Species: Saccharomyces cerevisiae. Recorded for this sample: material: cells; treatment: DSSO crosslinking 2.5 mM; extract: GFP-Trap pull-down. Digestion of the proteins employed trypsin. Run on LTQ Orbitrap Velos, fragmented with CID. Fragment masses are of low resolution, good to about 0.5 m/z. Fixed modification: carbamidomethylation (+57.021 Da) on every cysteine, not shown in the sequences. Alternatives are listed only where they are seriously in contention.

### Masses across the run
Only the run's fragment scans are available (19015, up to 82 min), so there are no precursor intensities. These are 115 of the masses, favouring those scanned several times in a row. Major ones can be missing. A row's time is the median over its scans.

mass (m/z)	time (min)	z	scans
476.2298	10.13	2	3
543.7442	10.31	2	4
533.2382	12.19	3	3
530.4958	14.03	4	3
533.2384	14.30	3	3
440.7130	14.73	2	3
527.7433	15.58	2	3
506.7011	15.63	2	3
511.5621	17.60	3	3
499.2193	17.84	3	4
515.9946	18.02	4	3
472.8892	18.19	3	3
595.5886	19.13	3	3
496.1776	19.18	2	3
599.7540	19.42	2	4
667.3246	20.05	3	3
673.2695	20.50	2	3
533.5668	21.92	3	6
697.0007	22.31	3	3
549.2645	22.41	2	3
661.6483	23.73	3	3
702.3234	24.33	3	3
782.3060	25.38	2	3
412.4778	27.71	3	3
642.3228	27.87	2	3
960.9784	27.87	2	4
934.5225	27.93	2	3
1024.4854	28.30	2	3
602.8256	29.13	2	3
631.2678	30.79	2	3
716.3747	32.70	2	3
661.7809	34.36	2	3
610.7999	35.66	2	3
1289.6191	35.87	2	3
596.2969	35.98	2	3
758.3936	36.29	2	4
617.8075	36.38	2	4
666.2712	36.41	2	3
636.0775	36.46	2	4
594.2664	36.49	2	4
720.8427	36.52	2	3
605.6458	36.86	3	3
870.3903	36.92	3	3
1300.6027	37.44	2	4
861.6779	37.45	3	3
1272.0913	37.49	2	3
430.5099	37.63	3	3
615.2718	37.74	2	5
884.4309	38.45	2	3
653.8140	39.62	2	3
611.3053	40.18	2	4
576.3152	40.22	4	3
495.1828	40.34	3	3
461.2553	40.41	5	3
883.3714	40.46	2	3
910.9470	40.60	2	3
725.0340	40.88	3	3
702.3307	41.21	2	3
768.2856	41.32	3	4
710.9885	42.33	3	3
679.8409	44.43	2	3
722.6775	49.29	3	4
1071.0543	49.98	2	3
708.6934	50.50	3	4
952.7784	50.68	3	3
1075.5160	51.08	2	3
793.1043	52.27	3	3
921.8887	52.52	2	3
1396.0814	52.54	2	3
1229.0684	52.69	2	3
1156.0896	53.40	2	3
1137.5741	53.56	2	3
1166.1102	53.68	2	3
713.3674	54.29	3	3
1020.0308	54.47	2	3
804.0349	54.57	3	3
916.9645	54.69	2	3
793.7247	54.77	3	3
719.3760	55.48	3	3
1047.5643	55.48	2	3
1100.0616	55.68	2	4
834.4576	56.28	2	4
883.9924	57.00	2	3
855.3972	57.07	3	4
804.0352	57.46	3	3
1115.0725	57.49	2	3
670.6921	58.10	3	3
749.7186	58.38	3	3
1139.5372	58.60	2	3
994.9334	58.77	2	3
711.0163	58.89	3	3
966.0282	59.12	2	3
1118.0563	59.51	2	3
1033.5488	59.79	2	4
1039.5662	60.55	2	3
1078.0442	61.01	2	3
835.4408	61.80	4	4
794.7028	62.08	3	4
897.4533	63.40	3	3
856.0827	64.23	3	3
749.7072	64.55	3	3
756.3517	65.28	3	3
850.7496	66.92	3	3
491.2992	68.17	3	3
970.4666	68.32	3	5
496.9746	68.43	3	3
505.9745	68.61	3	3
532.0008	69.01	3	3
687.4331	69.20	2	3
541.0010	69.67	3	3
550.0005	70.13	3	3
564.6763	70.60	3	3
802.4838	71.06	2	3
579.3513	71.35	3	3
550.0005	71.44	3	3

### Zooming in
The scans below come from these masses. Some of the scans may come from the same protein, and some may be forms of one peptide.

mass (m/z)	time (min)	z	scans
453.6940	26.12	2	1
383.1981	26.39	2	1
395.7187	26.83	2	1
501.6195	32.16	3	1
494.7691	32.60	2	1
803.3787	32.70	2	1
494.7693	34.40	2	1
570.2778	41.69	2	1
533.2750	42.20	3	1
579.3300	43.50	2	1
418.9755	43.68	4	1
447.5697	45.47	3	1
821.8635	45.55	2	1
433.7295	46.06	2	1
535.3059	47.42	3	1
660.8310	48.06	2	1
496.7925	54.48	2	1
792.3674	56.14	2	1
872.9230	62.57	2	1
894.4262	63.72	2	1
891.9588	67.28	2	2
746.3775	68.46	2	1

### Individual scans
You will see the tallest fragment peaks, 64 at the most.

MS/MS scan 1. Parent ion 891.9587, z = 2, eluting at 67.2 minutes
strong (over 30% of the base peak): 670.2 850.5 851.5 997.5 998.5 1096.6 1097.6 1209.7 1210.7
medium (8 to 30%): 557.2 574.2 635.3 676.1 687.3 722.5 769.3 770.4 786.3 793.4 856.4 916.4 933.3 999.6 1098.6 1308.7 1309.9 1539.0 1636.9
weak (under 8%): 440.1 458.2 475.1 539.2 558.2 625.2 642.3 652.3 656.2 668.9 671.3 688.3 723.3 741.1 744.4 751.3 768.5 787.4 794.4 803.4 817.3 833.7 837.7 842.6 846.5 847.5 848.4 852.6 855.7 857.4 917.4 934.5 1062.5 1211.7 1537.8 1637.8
Fragment assignments:
458.2 → b5-NH3
475.1 → b5
557.2 → b6-NH3
558.2 → b6-NH3 M+1
574.2 → b6
635.3 → y5
670.2 → b7-NH3
671.3 → b7-NH3 M+1
687.3 → b7
688.3 → b7 M+1
722.5 → y6
723.3 → y6 M+1
768.5 → b8-H2O
769.3 → b8-NH3 or y15 2+
786.3 → b8
787.4 → b8 M+1
793.4 → y7
794.4 → y7 M+1
850.5 → y8
851.5 → y8 M+1
916.4 → b9-NH3
917.4 → b9-NH3 M+1
933.3 → b9
997.5 → y9
998.5 → y9 M+1
1096.6 → y10
1097.6 → y10 M+1
1209.7 → y11
1210.7 → y11 M+1
1308.7 → y12
1309.9 → y12 M+1
1537.8 → y15
1636.9 → b16
1637.8 → b16 M+1
Match: NMGGDVIVFGASDFLLK (0.99)

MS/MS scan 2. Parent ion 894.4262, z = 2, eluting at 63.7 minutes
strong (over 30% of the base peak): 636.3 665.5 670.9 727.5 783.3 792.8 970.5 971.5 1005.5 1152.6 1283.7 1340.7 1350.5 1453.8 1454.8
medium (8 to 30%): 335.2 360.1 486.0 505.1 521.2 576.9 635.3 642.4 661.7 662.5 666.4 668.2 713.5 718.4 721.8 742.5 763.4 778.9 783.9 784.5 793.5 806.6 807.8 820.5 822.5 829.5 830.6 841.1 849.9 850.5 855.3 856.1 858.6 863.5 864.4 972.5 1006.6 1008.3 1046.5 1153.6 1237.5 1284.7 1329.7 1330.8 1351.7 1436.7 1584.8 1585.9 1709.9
Fragment assignments:
335.2 → y3
505.1 → y5
576.9 → b10 2+
635.3 → b6
636.3 → y6
642.4 → b11 2+
670.9 → b12 2+
727.5 → b13 2+
763.4 → b7
783.3 → y7
1005.5 → b9
1006.6 → b9 M+1
1152.6 → b10
1153.6 → y10
1283.7 → b11
1284.7 → b11 M+1
1340.7 → b12
1436.7 → y13 or b13-NH3
1453.8 → b13
1454.8 → b13 M+1
1584.8 → b14
1585.9 → b14 M+1
Match: HLTPADQELFMGIMNA (0.99)

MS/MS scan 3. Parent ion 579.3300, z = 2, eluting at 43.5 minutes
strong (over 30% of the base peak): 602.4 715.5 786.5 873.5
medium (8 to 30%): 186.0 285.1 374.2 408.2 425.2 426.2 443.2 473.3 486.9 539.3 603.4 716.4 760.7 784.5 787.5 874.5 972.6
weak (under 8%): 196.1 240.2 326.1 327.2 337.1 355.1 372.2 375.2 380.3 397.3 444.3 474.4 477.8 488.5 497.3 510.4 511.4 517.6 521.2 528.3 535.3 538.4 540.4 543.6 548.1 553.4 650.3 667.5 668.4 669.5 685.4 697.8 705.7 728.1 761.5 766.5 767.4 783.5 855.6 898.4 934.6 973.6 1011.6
Fragment assignments:
186.0 → b2
285.1 → b3
355.1 → b4-NH3
372.2 → b4
374.2 → y3
375.2 → y3 M+1
425.2 → b5-H2O
443.2 → b5
444.3 → b5 M+1
473.3 → y4
474.4 → y4 M+1
486.9 → y9 2+
528.3 → a6
538.4 → b6-H2O
539.3 → b6-NH3
540.4 → b6-NH3 M+1
602.4 → y5
603.4 → y5 M+1
685.4 → b7
715.5 → y6
716.4 → y6 M+1
767.4 → b8-NH3
784.5 → b8
786.5 → y7
787.5 → y7 M+1
855.6 → y8-H2O
873.5 → y8
874.5 → y8 M+1
898.4 → b9
972.6 → y9
973.6 → y9 M+1
1011.6 → b10
Match: ANVSAIEVNLK (0.99)

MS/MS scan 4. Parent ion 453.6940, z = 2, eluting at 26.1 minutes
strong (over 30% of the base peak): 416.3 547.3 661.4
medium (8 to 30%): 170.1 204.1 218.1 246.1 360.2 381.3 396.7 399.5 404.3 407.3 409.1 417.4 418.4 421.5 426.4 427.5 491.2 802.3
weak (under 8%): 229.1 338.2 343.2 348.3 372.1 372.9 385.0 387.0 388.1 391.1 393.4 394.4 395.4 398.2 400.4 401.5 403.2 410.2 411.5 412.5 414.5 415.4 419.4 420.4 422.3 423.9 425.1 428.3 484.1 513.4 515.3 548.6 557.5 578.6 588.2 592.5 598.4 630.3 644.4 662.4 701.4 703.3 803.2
Fragment assignments:
204.1 → y2
218.1 → a2
229.1 → b2-NH3
246.1 → b2
343.2 → b3-NH3
360.2 → b3
396.7 → y7 2+
398.2 → y4-H2O
416.3 → y4
417.4 → y4 M+1
491.2 → b4
547.3 → y5
661.4 → y6
662.4 → y6 M+1
703.3 → b6
Match: NMNMPDGK (0.99)

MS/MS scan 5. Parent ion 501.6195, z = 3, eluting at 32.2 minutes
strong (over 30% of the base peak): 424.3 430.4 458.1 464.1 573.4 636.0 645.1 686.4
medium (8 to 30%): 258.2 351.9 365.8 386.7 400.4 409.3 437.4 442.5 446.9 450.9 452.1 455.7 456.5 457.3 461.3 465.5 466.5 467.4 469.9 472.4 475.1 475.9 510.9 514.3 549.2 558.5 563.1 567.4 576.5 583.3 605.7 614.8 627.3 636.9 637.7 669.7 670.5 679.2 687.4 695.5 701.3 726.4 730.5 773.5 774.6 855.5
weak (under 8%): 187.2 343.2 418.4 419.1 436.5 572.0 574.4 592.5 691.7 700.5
Fragment assignments:
187.2 → a2
258.2 → y2-NH3
365.8 → b6 2+
400.4 → b7-H2O 2+
409.3 → b7 2+
430.4 → y11 3+
464.1 → y12 3+
558.5 → b10 2+
573.4 → y5
574.4 → y5 M+1
576.5 → y10 2+
614.8 → b11 2+
636.0 → y11-H2O 2+
645.1 → y11 2+
686.4 → y6
687.4 → y6 M+1
695.5 → y12 2+
730.5 → b6
773.5 → y7
774.6 → y7 M+1
Match: LTHLQHSLANLQK (0.99)

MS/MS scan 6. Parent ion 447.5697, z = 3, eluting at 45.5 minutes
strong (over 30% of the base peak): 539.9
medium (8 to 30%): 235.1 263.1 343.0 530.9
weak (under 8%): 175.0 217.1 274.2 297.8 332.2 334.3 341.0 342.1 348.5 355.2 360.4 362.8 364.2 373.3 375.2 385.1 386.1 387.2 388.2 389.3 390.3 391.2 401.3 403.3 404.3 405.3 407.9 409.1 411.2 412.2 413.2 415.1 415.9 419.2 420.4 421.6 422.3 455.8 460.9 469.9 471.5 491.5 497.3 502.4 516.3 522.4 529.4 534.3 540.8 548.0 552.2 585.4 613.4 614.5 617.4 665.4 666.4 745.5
Fragment assignments:
235.1 → a2
263.1 → b2
362.8 → b6 2+
403.3 → y3
404.3 → y3 M+1
469.9 → b8 2+
516.3 → y4
530.9 → y9-H2O 2+
539.9 → y9 2+
Match: DFPHVQTLEVR (0.99)

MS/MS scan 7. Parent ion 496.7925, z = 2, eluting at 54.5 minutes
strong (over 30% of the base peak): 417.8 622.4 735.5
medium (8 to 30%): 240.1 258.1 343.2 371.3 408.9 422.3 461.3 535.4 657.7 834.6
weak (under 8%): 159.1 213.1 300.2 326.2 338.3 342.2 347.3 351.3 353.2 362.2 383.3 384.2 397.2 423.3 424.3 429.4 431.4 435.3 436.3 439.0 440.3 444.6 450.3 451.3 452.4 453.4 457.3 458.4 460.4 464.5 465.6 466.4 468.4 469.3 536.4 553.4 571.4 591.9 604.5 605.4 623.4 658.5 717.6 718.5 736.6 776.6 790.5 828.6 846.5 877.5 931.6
Fragment assignments:
159.1 → b2
240.1 → b3-H2O
258.1 → b3
343.2 → a4
353.2 → b4-H2O
371.3 → b4
408.9 → y7-H2O 2+
417.8 → y7 2+
422.3 → y3
423.3 → y3 M+1
440.3 → b5-H2O
458.4 → b5
461.3 → y8 2+
535.4 → y4
536.4 → y4 M+1
553.4 → b6-H2O
571.4 → b6
604.5 → y5-H2O
605.4 → y5-NH3
622.4 → y5
623.4 → y5 M+1
717.6 → y6-H2O
735.5 → y6
736.6 → y6 M+1
828.6 → b8-H2O
834.6 → y7
846.5 → b8
Match: ASVLSIFQK (0.99)

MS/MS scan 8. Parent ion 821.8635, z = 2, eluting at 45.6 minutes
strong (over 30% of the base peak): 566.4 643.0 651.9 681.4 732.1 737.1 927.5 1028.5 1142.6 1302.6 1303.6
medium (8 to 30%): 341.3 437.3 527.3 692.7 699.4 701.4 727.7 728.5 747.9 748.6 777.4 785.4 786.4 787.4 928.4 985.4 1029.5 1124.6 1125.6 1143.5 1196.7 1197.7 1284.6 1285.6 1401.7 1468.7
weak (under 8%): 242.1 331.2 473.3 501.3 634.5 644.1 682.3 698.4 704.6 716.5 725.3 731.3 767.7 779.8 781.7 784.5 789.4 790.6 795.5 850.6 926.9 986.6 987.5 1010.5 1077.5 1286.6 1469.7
Fragment assignments:
242.1 → b3
341.3 → b4
437.3 → y3
473.3 → a5
501.3 → b5
566.4 → y4
643.0 → y10-H2O 2+
651.9 → y10 2+
681.4 → y5
682.3 → y5 M+1
698.4 → b7-H2O
699.4 → b7-NH3
701.4 → y11 2+
716.5 → b7
737.1 → y12 2+
784.5 → y13-H2O 2+
795.5 → y6-NH3
927.5 → y7
928.4 → y7 M+1
1010.5 → y8-H2O
1028.5 → y8
1029.5 → y8 M+1
1077.5 → b10
1124.6 → y9-H2O
1142.6 → y9
1143.5 → y9 M+1
1284.6 → y10-H2O
1285.6 → y10-NH3
1286.6 → y10-NH3 M+1
1302.6 → y10
1303.6 → y10 M+1
1401.7 → y11
1468.7 → b13
1469.7 → b13 M+1
Match: GIAVCNTDMDEYVR (0.99)

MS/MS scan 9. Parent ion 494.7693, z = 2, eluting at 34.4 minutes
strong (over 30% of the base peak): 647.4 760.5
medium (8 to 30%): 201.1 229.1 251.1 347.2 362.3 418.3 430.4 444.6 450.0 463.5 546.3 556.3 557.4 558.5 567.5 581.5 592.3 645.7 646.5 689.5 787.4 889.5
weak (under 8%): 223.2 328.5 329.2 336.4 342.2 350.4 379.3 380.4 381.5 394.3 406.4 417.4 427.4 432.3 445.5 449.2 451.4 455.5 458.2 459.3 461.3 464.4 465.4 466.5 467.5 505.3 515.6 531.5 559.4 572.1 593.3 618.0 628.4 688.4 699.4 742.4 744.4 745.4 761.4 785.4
Fragment assignments:
201.1 → a2
229.1 → b2
342.2 → b3
432.3 → y4
546.3 → y5
647.4 → y6
742.4 → y7-H2O
760.5 → y7
761.4 → y7 M+1
785.4 → b7
889.5 → y8
Match: VEITNIN[Deamidated]GK (0.90); else VEITN[Deamidated]INGK (0.05)
The fragments leave the site open.

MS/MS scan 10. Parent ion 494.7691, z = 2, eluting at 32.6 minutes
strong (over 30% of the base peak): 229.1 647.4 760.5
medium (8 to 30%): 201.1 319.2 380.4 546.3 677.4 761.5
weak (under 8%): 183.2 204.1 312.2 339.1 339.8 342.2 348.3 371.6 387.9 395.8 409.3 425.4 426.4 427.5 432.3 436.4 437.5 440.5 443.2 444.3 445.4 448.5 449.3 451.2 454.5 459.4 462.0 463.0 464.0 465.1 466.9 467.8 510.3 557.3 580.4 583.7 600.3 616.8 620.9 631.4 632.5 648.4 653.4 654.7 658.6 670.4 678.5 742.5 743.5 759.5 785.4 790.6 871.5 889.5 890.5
The same precursor as scan 9, but 2 min earlier. The peaks in common include that scan's b2, b3, b7, y4, y5, y6, y7 and y8.
Fragment assignments:
201.1 → a2
204.1 → y2
229.1 → b2
319.2 → y3
342.2 → b3
432.3 → y4
443.2 → b4
546.3 → y5
557.3 → b5
647.4 → y6
648.4 → y6 M+1
653.4 → b6-NH3
670.4 → b6
742.5 → y7-H2O
760.5 → y7
761.5 → y7 M+1
785.4 → b7
871.5 → y8-H2O
889.5 → y8
890.5 → y8 M+1
Match: VEITNIN[Deamidated]GK (0.99)

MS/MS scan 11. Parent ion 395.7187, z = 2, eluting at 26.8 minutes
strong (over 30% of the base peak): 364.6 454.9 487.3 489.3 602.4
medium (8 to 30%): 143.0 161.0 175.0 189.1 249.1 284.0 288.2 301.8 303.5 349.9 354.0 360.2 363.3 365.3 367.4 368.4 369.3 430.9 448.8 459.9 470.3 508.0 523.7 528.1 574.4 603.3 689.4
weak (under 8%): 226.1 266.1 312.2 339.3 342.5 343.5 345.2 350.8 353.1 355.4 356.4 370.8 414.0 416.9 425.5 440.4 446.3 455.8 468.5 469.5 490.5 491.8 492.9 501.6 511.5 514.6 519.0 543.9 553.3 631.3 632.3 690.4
Fragment assignments:
161.0 → a2
189.1 → b2
301.8 → y5 2+
345.2 → y6 2+
489.3 → y4
602.4 → y5
603.3 → y5 M+1
689.4 → y6
690.4 → y6 M+1
Match: TSIDLNK (0.85); else something unlisted (0.15)

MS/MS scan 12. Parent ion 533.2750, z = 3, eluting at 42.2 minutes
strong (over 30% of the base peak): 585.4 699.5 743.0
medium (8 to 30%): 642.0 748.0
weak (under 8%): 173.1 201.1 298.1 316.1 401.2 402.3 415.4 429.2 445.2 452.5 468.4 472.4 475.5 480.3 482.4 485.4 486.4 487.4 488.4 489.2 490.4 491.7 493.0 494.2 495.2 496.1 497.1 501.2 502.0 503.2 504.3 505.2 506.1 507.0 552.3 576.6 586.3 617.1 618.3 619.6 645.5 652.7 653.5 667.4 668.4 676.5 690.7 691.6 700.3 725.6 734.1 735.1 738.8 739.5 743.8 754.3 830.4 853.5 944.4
Fragment assignments:
173.1 → a2
201.1 → b2
298.1 → b3-H2O
316.1 → b3
429.2 → b4
552.3 → y4
585.4 → y9 2+
642.0 → y10 2+
667.4 → y5
668.4 → y5 M+1
699.5 → y11 2+
743.0 → y12 2+
944.4 → y7
Match: LSDIPKNYDEIYK (0.99)

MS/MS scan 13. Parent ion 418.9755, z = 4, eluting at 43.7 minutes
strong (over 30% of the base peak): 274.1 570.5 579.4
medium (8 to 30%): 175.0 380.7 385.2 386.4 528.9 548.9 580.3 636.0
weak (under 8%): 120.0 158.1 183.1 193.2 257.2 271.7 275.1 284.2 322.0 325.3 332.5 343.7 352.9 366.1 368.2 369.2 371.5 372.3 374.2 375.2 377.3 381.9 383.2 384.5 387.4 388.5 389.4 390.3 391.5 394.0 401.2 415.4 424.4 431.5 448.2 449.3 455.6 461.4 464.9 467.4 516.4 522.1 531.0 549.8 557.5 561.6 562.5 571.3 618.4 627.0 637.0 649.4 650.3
Compared with scan 6, the neutral mass is about 332.19 Da heavier. Recurring here: scan 6's y4. Moved by the same mass, divided by the ion's charge: scan 6's b6 2+ to 528.9 (b9 2+ here), b8 2+ to 636.0 (b11 2+ here).
Fragment assignments:
175.0 → y1
274.1 → y2
380.7 → b10-H2O 3+
385.2 → y3-H2O
448.2 → b4
449.3 → b4 M+1
464.9 → b8 2+
516.4 → y4
528.9 → b9 2+
570.5 → b10-H2O 2+
579.4 → b10 2+
636.0 → b11 2+
Match: FGKDFPHVQTLEVR (0.99)

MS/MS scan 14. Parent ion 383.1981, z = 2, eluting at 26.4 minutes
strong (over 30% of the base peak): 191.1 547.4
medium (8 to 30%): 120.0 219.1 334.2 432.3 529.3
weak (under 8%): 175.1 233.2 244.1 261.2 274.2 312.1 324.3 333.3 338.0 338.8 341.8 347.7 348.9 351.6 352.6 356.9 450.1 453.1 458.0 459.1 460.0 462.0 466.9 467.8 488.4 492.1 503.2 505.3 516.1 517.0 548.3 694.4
Fragment assignments:
120.0 → F immonium
191.1 → a2
219.1 → b2
334.2 → b3
347.7 → y6 2+
432.3 → y4
529.3 → y5-H2O
547.4 → y5
548.3 → y5 M+1
Match: AFDGTVR (0.99)

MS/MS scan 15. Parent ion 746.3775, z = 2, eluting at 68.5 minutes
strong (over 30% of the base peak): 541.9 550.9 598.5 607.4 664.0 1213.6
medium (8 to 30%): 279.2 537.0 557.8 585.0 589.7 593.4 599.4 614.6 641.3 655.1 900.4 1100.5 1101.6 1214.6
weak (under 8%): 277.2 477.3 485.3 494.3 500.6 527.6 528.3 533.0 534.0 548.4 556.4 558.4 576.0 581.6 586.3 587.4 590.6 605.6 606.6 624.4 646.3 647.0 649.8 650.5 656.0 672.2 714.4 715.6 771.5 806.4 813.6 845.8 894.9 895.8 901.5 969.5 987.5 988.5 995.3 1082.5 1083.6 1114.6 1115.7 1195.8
Fragment assignments:
279.2 → y2
550.9 → b10 2+
598.5 → b11-H2O 2+
607.4 → b11 2+
624.4 → b6
664.0 → b12 2+
771.5 → b7
900.4 → b8
901.5 → b8 M+1
969.5 → b9-H2O
987.5 → b9
988.5 → b9 M+1
1082.5 → b10-H2O
1100.5 → b10
1101.6 → b10 M+1
1213.6 → b11
1214.6 → b11 M+1
Match: VDHSNAFESILIF (0.99)

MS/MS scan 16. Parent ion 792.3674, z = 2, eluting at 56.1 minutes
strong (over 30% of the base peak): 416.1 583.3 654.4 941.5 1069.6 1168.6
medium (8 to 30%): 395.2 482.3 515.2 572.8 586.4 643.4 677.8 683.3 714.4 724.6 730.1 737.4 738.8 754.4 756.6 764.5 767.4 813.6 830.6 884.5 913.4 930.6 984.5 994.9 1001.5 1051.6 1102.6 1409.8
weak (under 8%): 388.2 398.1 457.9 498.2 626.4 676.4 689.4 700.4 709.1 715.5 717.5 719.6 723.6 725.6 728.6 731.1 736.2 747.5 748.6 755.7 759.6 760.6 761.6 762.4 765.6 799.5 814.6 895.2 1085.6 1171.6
Fragment assignments:
388.2 → a3
395.2 → y3
398.1 → b3-H2O
416.1 → b3
482.3 → y4
498.2 → b4-NH3
515.2 → b4
583.3 → y5
626.4 → b5-NH3
643.4 → b5
654.4 → y6
677.8 → y12 2+
683.3 → b6-NH3
700.4 → b6
767.4 → y7-H2O
799.5 → b7
884.5 → y8
913.4 → b8-NH3
930.6 → b8
941.5 → y9
984.5 → b9-NH3
1001.5 → b9
1051.6 → y10-H2O
1069.6 → y10
1085.6 → b10-NH3
1102.6 → b10
1168.6 → y11
1171.6 → b11-H2O
1409.8 → b13
Match: DNWVQGVMATSGYR (0.99)

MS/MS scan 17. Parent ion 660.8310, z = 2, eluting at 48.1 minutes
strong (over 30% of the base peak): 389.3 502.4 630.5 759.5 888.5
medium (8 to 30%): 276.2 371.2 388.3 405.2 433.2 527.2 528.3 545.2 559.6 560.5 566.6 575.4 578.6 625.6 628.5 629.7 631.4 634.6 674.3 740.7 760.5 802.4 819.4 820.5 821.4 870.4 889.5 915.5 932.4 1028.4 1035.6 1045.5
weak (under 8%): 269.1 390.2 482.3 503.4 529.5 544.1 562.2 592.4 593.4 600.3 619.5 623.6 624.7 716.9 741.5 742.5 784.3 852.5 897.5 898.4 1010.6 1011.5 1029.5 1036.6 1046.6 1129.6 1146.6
Fragment assignments:
269.1 → b3-NH3
276.2 → y2
389.3 → y3
390.2 → y3 M+1
405.2 → a4
433.2 → b4
502.4 → y4
503.4 → y4 M+1
545.2 → b5-NH3
562.2 → b5
575.4 → y9 2+
630.5 → y5
631.4 → y5 M+1
674.3 → b6-NH3
759.5 → y6
760.5 → y6 M+1
802.4 → b7-NH3
819.4 → b7
888.5 → y7
889.5 → y7 M+1
915.5 → b8-NH3
932.4 → b8
1035.6 → y8
1036.6 → y8 M+1
1045.5 → b9
1046.6 → b9 M+1
1129.6 → b10-NH3
1146.6 → b10
Match: GNNFEEQLLTR (0.99)

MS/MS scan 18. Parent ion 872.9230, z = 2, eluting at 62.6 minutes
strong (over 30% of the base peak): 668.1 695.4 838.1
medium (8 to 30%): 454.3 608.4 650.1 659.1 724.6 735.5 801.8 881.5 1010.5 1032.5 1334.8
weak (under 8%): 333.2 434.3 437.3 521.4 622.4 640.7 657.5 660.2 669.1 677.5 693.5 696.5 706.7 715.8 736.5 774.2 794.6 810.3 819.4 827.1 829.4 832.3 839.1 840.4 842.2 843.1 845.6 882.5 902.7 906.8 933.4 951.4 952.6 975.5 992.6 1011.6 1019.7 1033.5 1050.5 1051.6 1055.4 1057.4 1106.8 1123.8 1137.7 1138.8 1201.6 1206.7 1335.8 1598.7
Fragment assignments:
333.2 → y3
434.3 → y4
521.4 → y5
608.4 → y6
622.4 → b5
659.1 → y13-H2O 2+
668.1 → y13 2+
677.5 → y7-H2O
695.4 → y7
696.5 → y7 M+1
724.6 → y14 2+
735.5 → b6
736.5 → b6 M+1
794.6 → y8
881.5 → y9
882.5 → y9 M+1
951.4 → b8
992.6 → y10-H2O
1010.5 → y10
1011.6 → y10 M+1
1050.5 → b9
1051.6 → b9 M+1
1123.8 → y11
1137.7 → b10
1138.8 → b10 M+1
1206.7 → b11-H2O
1334.8 → y13
1335.8 → y13 M+1
1598.7 → b15
Match: [Gln->pyro-Glu]-QWLPNLESVSSSTGEK (0.99)

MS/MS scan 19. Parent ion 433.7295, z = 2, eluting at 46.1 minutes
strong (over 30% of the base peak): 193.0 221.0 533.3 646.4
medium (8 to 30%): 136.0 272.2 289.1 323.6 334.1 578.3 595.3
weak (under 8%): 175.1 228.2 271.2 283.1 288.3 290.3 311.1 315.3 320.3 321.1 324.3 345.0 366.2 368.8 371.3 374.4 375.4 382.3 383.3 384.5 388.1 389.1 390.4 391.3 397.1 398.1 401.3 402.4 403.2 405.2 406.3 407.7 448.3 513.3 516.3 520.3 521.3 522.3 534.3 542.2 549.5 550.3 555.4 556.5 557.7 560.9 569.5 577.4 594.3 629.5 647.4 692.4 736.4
Fragment assignments:
136.0 → Y immonium
175.1 → y1
193.0 → a2
221.0 → b2
272.2 → y2
323.6 → y5 2+
334.1 → b3
401.3 → y3-H2O
405.2 → y6 2+
448.3 → b4
516.3 → y4-NH3
533.3 → y4
534.3 → y4 M+1
578.3 → b5-NH3
595.3 → b5
646.4 → y5
647.4 → y5 M+1
692.4 → b6
Match: GYLNFPR (0.99)

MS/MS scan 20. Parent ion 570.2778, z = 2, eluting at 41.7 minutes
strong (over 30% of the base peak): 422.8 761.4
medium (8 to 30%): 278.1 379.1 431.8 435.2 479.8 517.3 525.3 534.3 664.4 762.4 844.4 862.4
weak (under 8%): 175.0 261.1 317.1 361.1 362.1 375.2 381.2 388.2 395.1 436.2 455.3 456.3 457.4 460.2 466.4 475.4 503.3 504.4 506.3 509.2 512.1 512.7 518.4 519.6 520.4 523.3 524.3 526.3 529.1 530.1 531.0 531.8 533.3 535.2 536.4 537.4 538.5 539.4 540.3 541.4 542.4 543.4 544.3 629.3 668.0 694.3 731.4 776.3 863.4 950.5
Fragment assignments:
175.0 → y1
261.1 → b2-NH3
278.1 → b2
361.1 → b3-H2O
379.1 → b3
381.2 → y6 2+
388.2 → y3
422.8 → y7-H2O 2+
431.8 → y7 2+
479.8 → y8-H2O 2+
517.3 → y4
518.4 → y4 M+1
664.4 → y5
761.4 → y6
762.4 → y6 M+1
844.4 → y7-H2O
862.4 → y7
863.4 → y7 M+1
Match: YNTPFENVR (0.99)

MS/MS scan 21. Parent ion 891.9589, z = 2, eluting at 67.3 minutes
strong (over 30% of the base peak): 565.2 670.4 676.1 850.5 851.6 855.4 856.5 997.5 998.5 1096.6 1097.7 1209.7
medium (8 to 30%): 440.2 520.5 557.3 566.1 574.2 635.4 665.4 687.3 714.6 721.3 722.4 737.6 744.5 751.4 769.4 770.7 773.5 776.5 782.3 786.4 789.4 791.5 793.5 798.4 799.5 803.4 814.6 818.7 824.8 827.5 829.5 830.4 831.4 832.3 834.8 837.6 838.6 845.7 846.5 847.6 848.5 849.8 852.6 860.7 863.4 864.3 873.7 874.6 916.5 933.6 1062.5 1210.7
Same precursor as scan 1 and at about the same time. Recurring here: scan 1's b9, y5, y6, y7, y8, y9, y10 and y11.
Fragment assignments:
520.5 → y4
557.3 → b6-NH3
574.2 → b6
635.4 → y5
670.4 → b7-NH3
687.3 → b7
722.4 → y6
769.4 → b8-NH3 or y15 2+
776.5 → y7-NH3
786.4 → b8
793.5 → y7
850.5 → y8
851.6 → y8 M+1
933.6 → b9
997.5 → y9
998.5 → y9 M+1
1096.6 → y10
1097.7 → y10 M+1
1209.7 → y11
1210.7 → y11 M+1
Match: NMGGDVIVFGASDFLLK (0.99)

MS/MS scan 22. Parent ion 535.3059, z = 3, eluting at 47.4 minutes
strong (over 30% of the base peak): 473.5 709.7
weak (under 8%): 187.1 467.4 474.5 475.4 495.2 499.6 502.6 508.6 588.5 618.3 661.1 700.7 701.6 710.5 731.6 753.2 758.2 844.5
Fragment assignments:
187.1 → b2
473.5 → y12 3+
502.6 → y13 3+
588.5 → y5
661.1 → y11 2+
700.7 → y12-H2O 2+
709.7 → y12 2+
753.2 → y13 2+
Match: VSPSQKEFLLNTLK (0.99)

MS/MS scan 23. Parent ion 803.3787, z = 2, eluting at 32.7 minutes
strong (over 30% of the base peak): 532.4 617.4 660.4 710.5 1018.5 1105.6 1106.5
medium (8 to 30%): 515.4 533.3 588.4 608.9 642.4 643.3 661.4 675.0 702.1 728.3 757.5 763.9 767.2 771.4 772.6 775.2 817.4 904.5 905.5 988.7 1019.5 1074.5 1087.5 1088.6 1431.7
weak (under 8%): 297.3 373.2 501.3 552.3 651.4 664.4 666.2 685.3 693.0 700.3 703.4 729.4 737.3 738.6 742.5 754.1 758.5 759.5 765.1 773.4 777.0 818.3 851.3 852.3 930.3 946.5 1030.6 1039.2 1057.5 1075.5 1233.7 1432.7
Fragment assignments:
373.2 → b4
501.3 → b5
515.4 → y4-NH3
532.4 → y4
533.3 → y4 M+1
588.4 → b6
617.4 → y10 2+
642.4 → y5-H2O
643.3 → y5-NH3
660.4 → y5
661.4 → y5 M+1
675.0 → y11 2+
685.3 → b7-NH3
710.5 → y12 2+
771.4 → y6-H2O
817.4 → b8
818.3 → b8 M+1
904.5 → y7
946.5 → b9
1018.5 → y8
1019.5 → y8 M+1
1057.5 → b10-NH3
1074.5 → b10
1075.5 → b10 M+1
1087.5 → y9-H2O
1088.6 → y9-NH3
1105.6 → y9
1106.5 → y9 M+1
1233.7 → y10
1431.7 → b13
1432.7 → b13 M+1
Match: GEADKSNDEQPFIR (0.99)

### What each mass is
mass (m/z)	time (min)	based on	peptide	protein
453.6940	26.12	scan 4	NMNMPDGK	TRS130
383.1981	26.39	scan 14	AFDGTVR	TRS130
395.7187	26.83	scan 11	TSIDLNK	TRS130
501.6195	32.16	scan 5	LTHLQHSLANLQK	TRS130
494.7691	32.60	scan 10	VEITNIN[Deamidated]GK	TRS130
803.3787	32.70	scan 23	GEADKSNDEQPFIR	TRS130
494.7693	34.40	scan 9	VEITNIN[Deamidated]GK (site uncertain)	TRS130
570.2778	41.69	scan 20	YNTPFENVR	TRS130
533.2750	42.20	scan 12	LSDIPKNYDEIYK	SPF1
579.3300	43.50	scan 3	ANVSAIEVNLK	TRS130
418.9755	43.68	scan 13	FGKDFPHVQTLEVR	TRS130
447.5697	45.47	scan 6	DFPHVQTLEVR	TRS130
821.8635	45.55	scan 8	GIAVCNTDMDEYVR	TRS130
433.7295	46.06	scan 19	GYLNFPR	TRS130
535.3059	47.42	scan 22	VSPSQKEFLLNTLK	SPF1
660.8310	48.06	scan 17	GNNFEEQLLTR	TRS130
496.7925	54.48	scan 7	ASVLSIFQK	TRS130
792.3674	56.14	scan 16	DNWVQGVMATSGYR	TRS130
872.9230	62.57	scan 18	[Gln->pyro-Glu]-QWLPNLESVSSSTGEK	TRS130
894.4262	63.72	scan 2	HLTPADQELFMGIMNA	NMD5
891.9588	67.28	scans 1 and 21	NMGGDVIVFGASDFLLK	TRS130
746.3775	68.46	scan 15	VDHSNAFESILIF	TRS130

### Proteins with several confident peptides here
- Scans 1, 3, 4, 5, 6, 7, 8, 9, 10, 11, 13, 14, 15, 16, 17, 18, 19, 20, 21 and 23: 18 peptides of Trafficking protein particle complex II-specific subunit 130 (TRS130, Q03660). These scans cover residues 41-47, 62-75, 97-112, 142-155, 177-185, 187-210, 241-248, 361-374, 557-567, 586-602, 718-726, 919-925, 953-966, 1071-1086 and 1090-1102 of its 1102 residues.
- Scans 12 and 22: 2 peptides of Endoplasmic reticulum transmembrane helix translocase (SPF1, P39986). These scans cover residues 614-626 and 792-805 of its 1215 residues.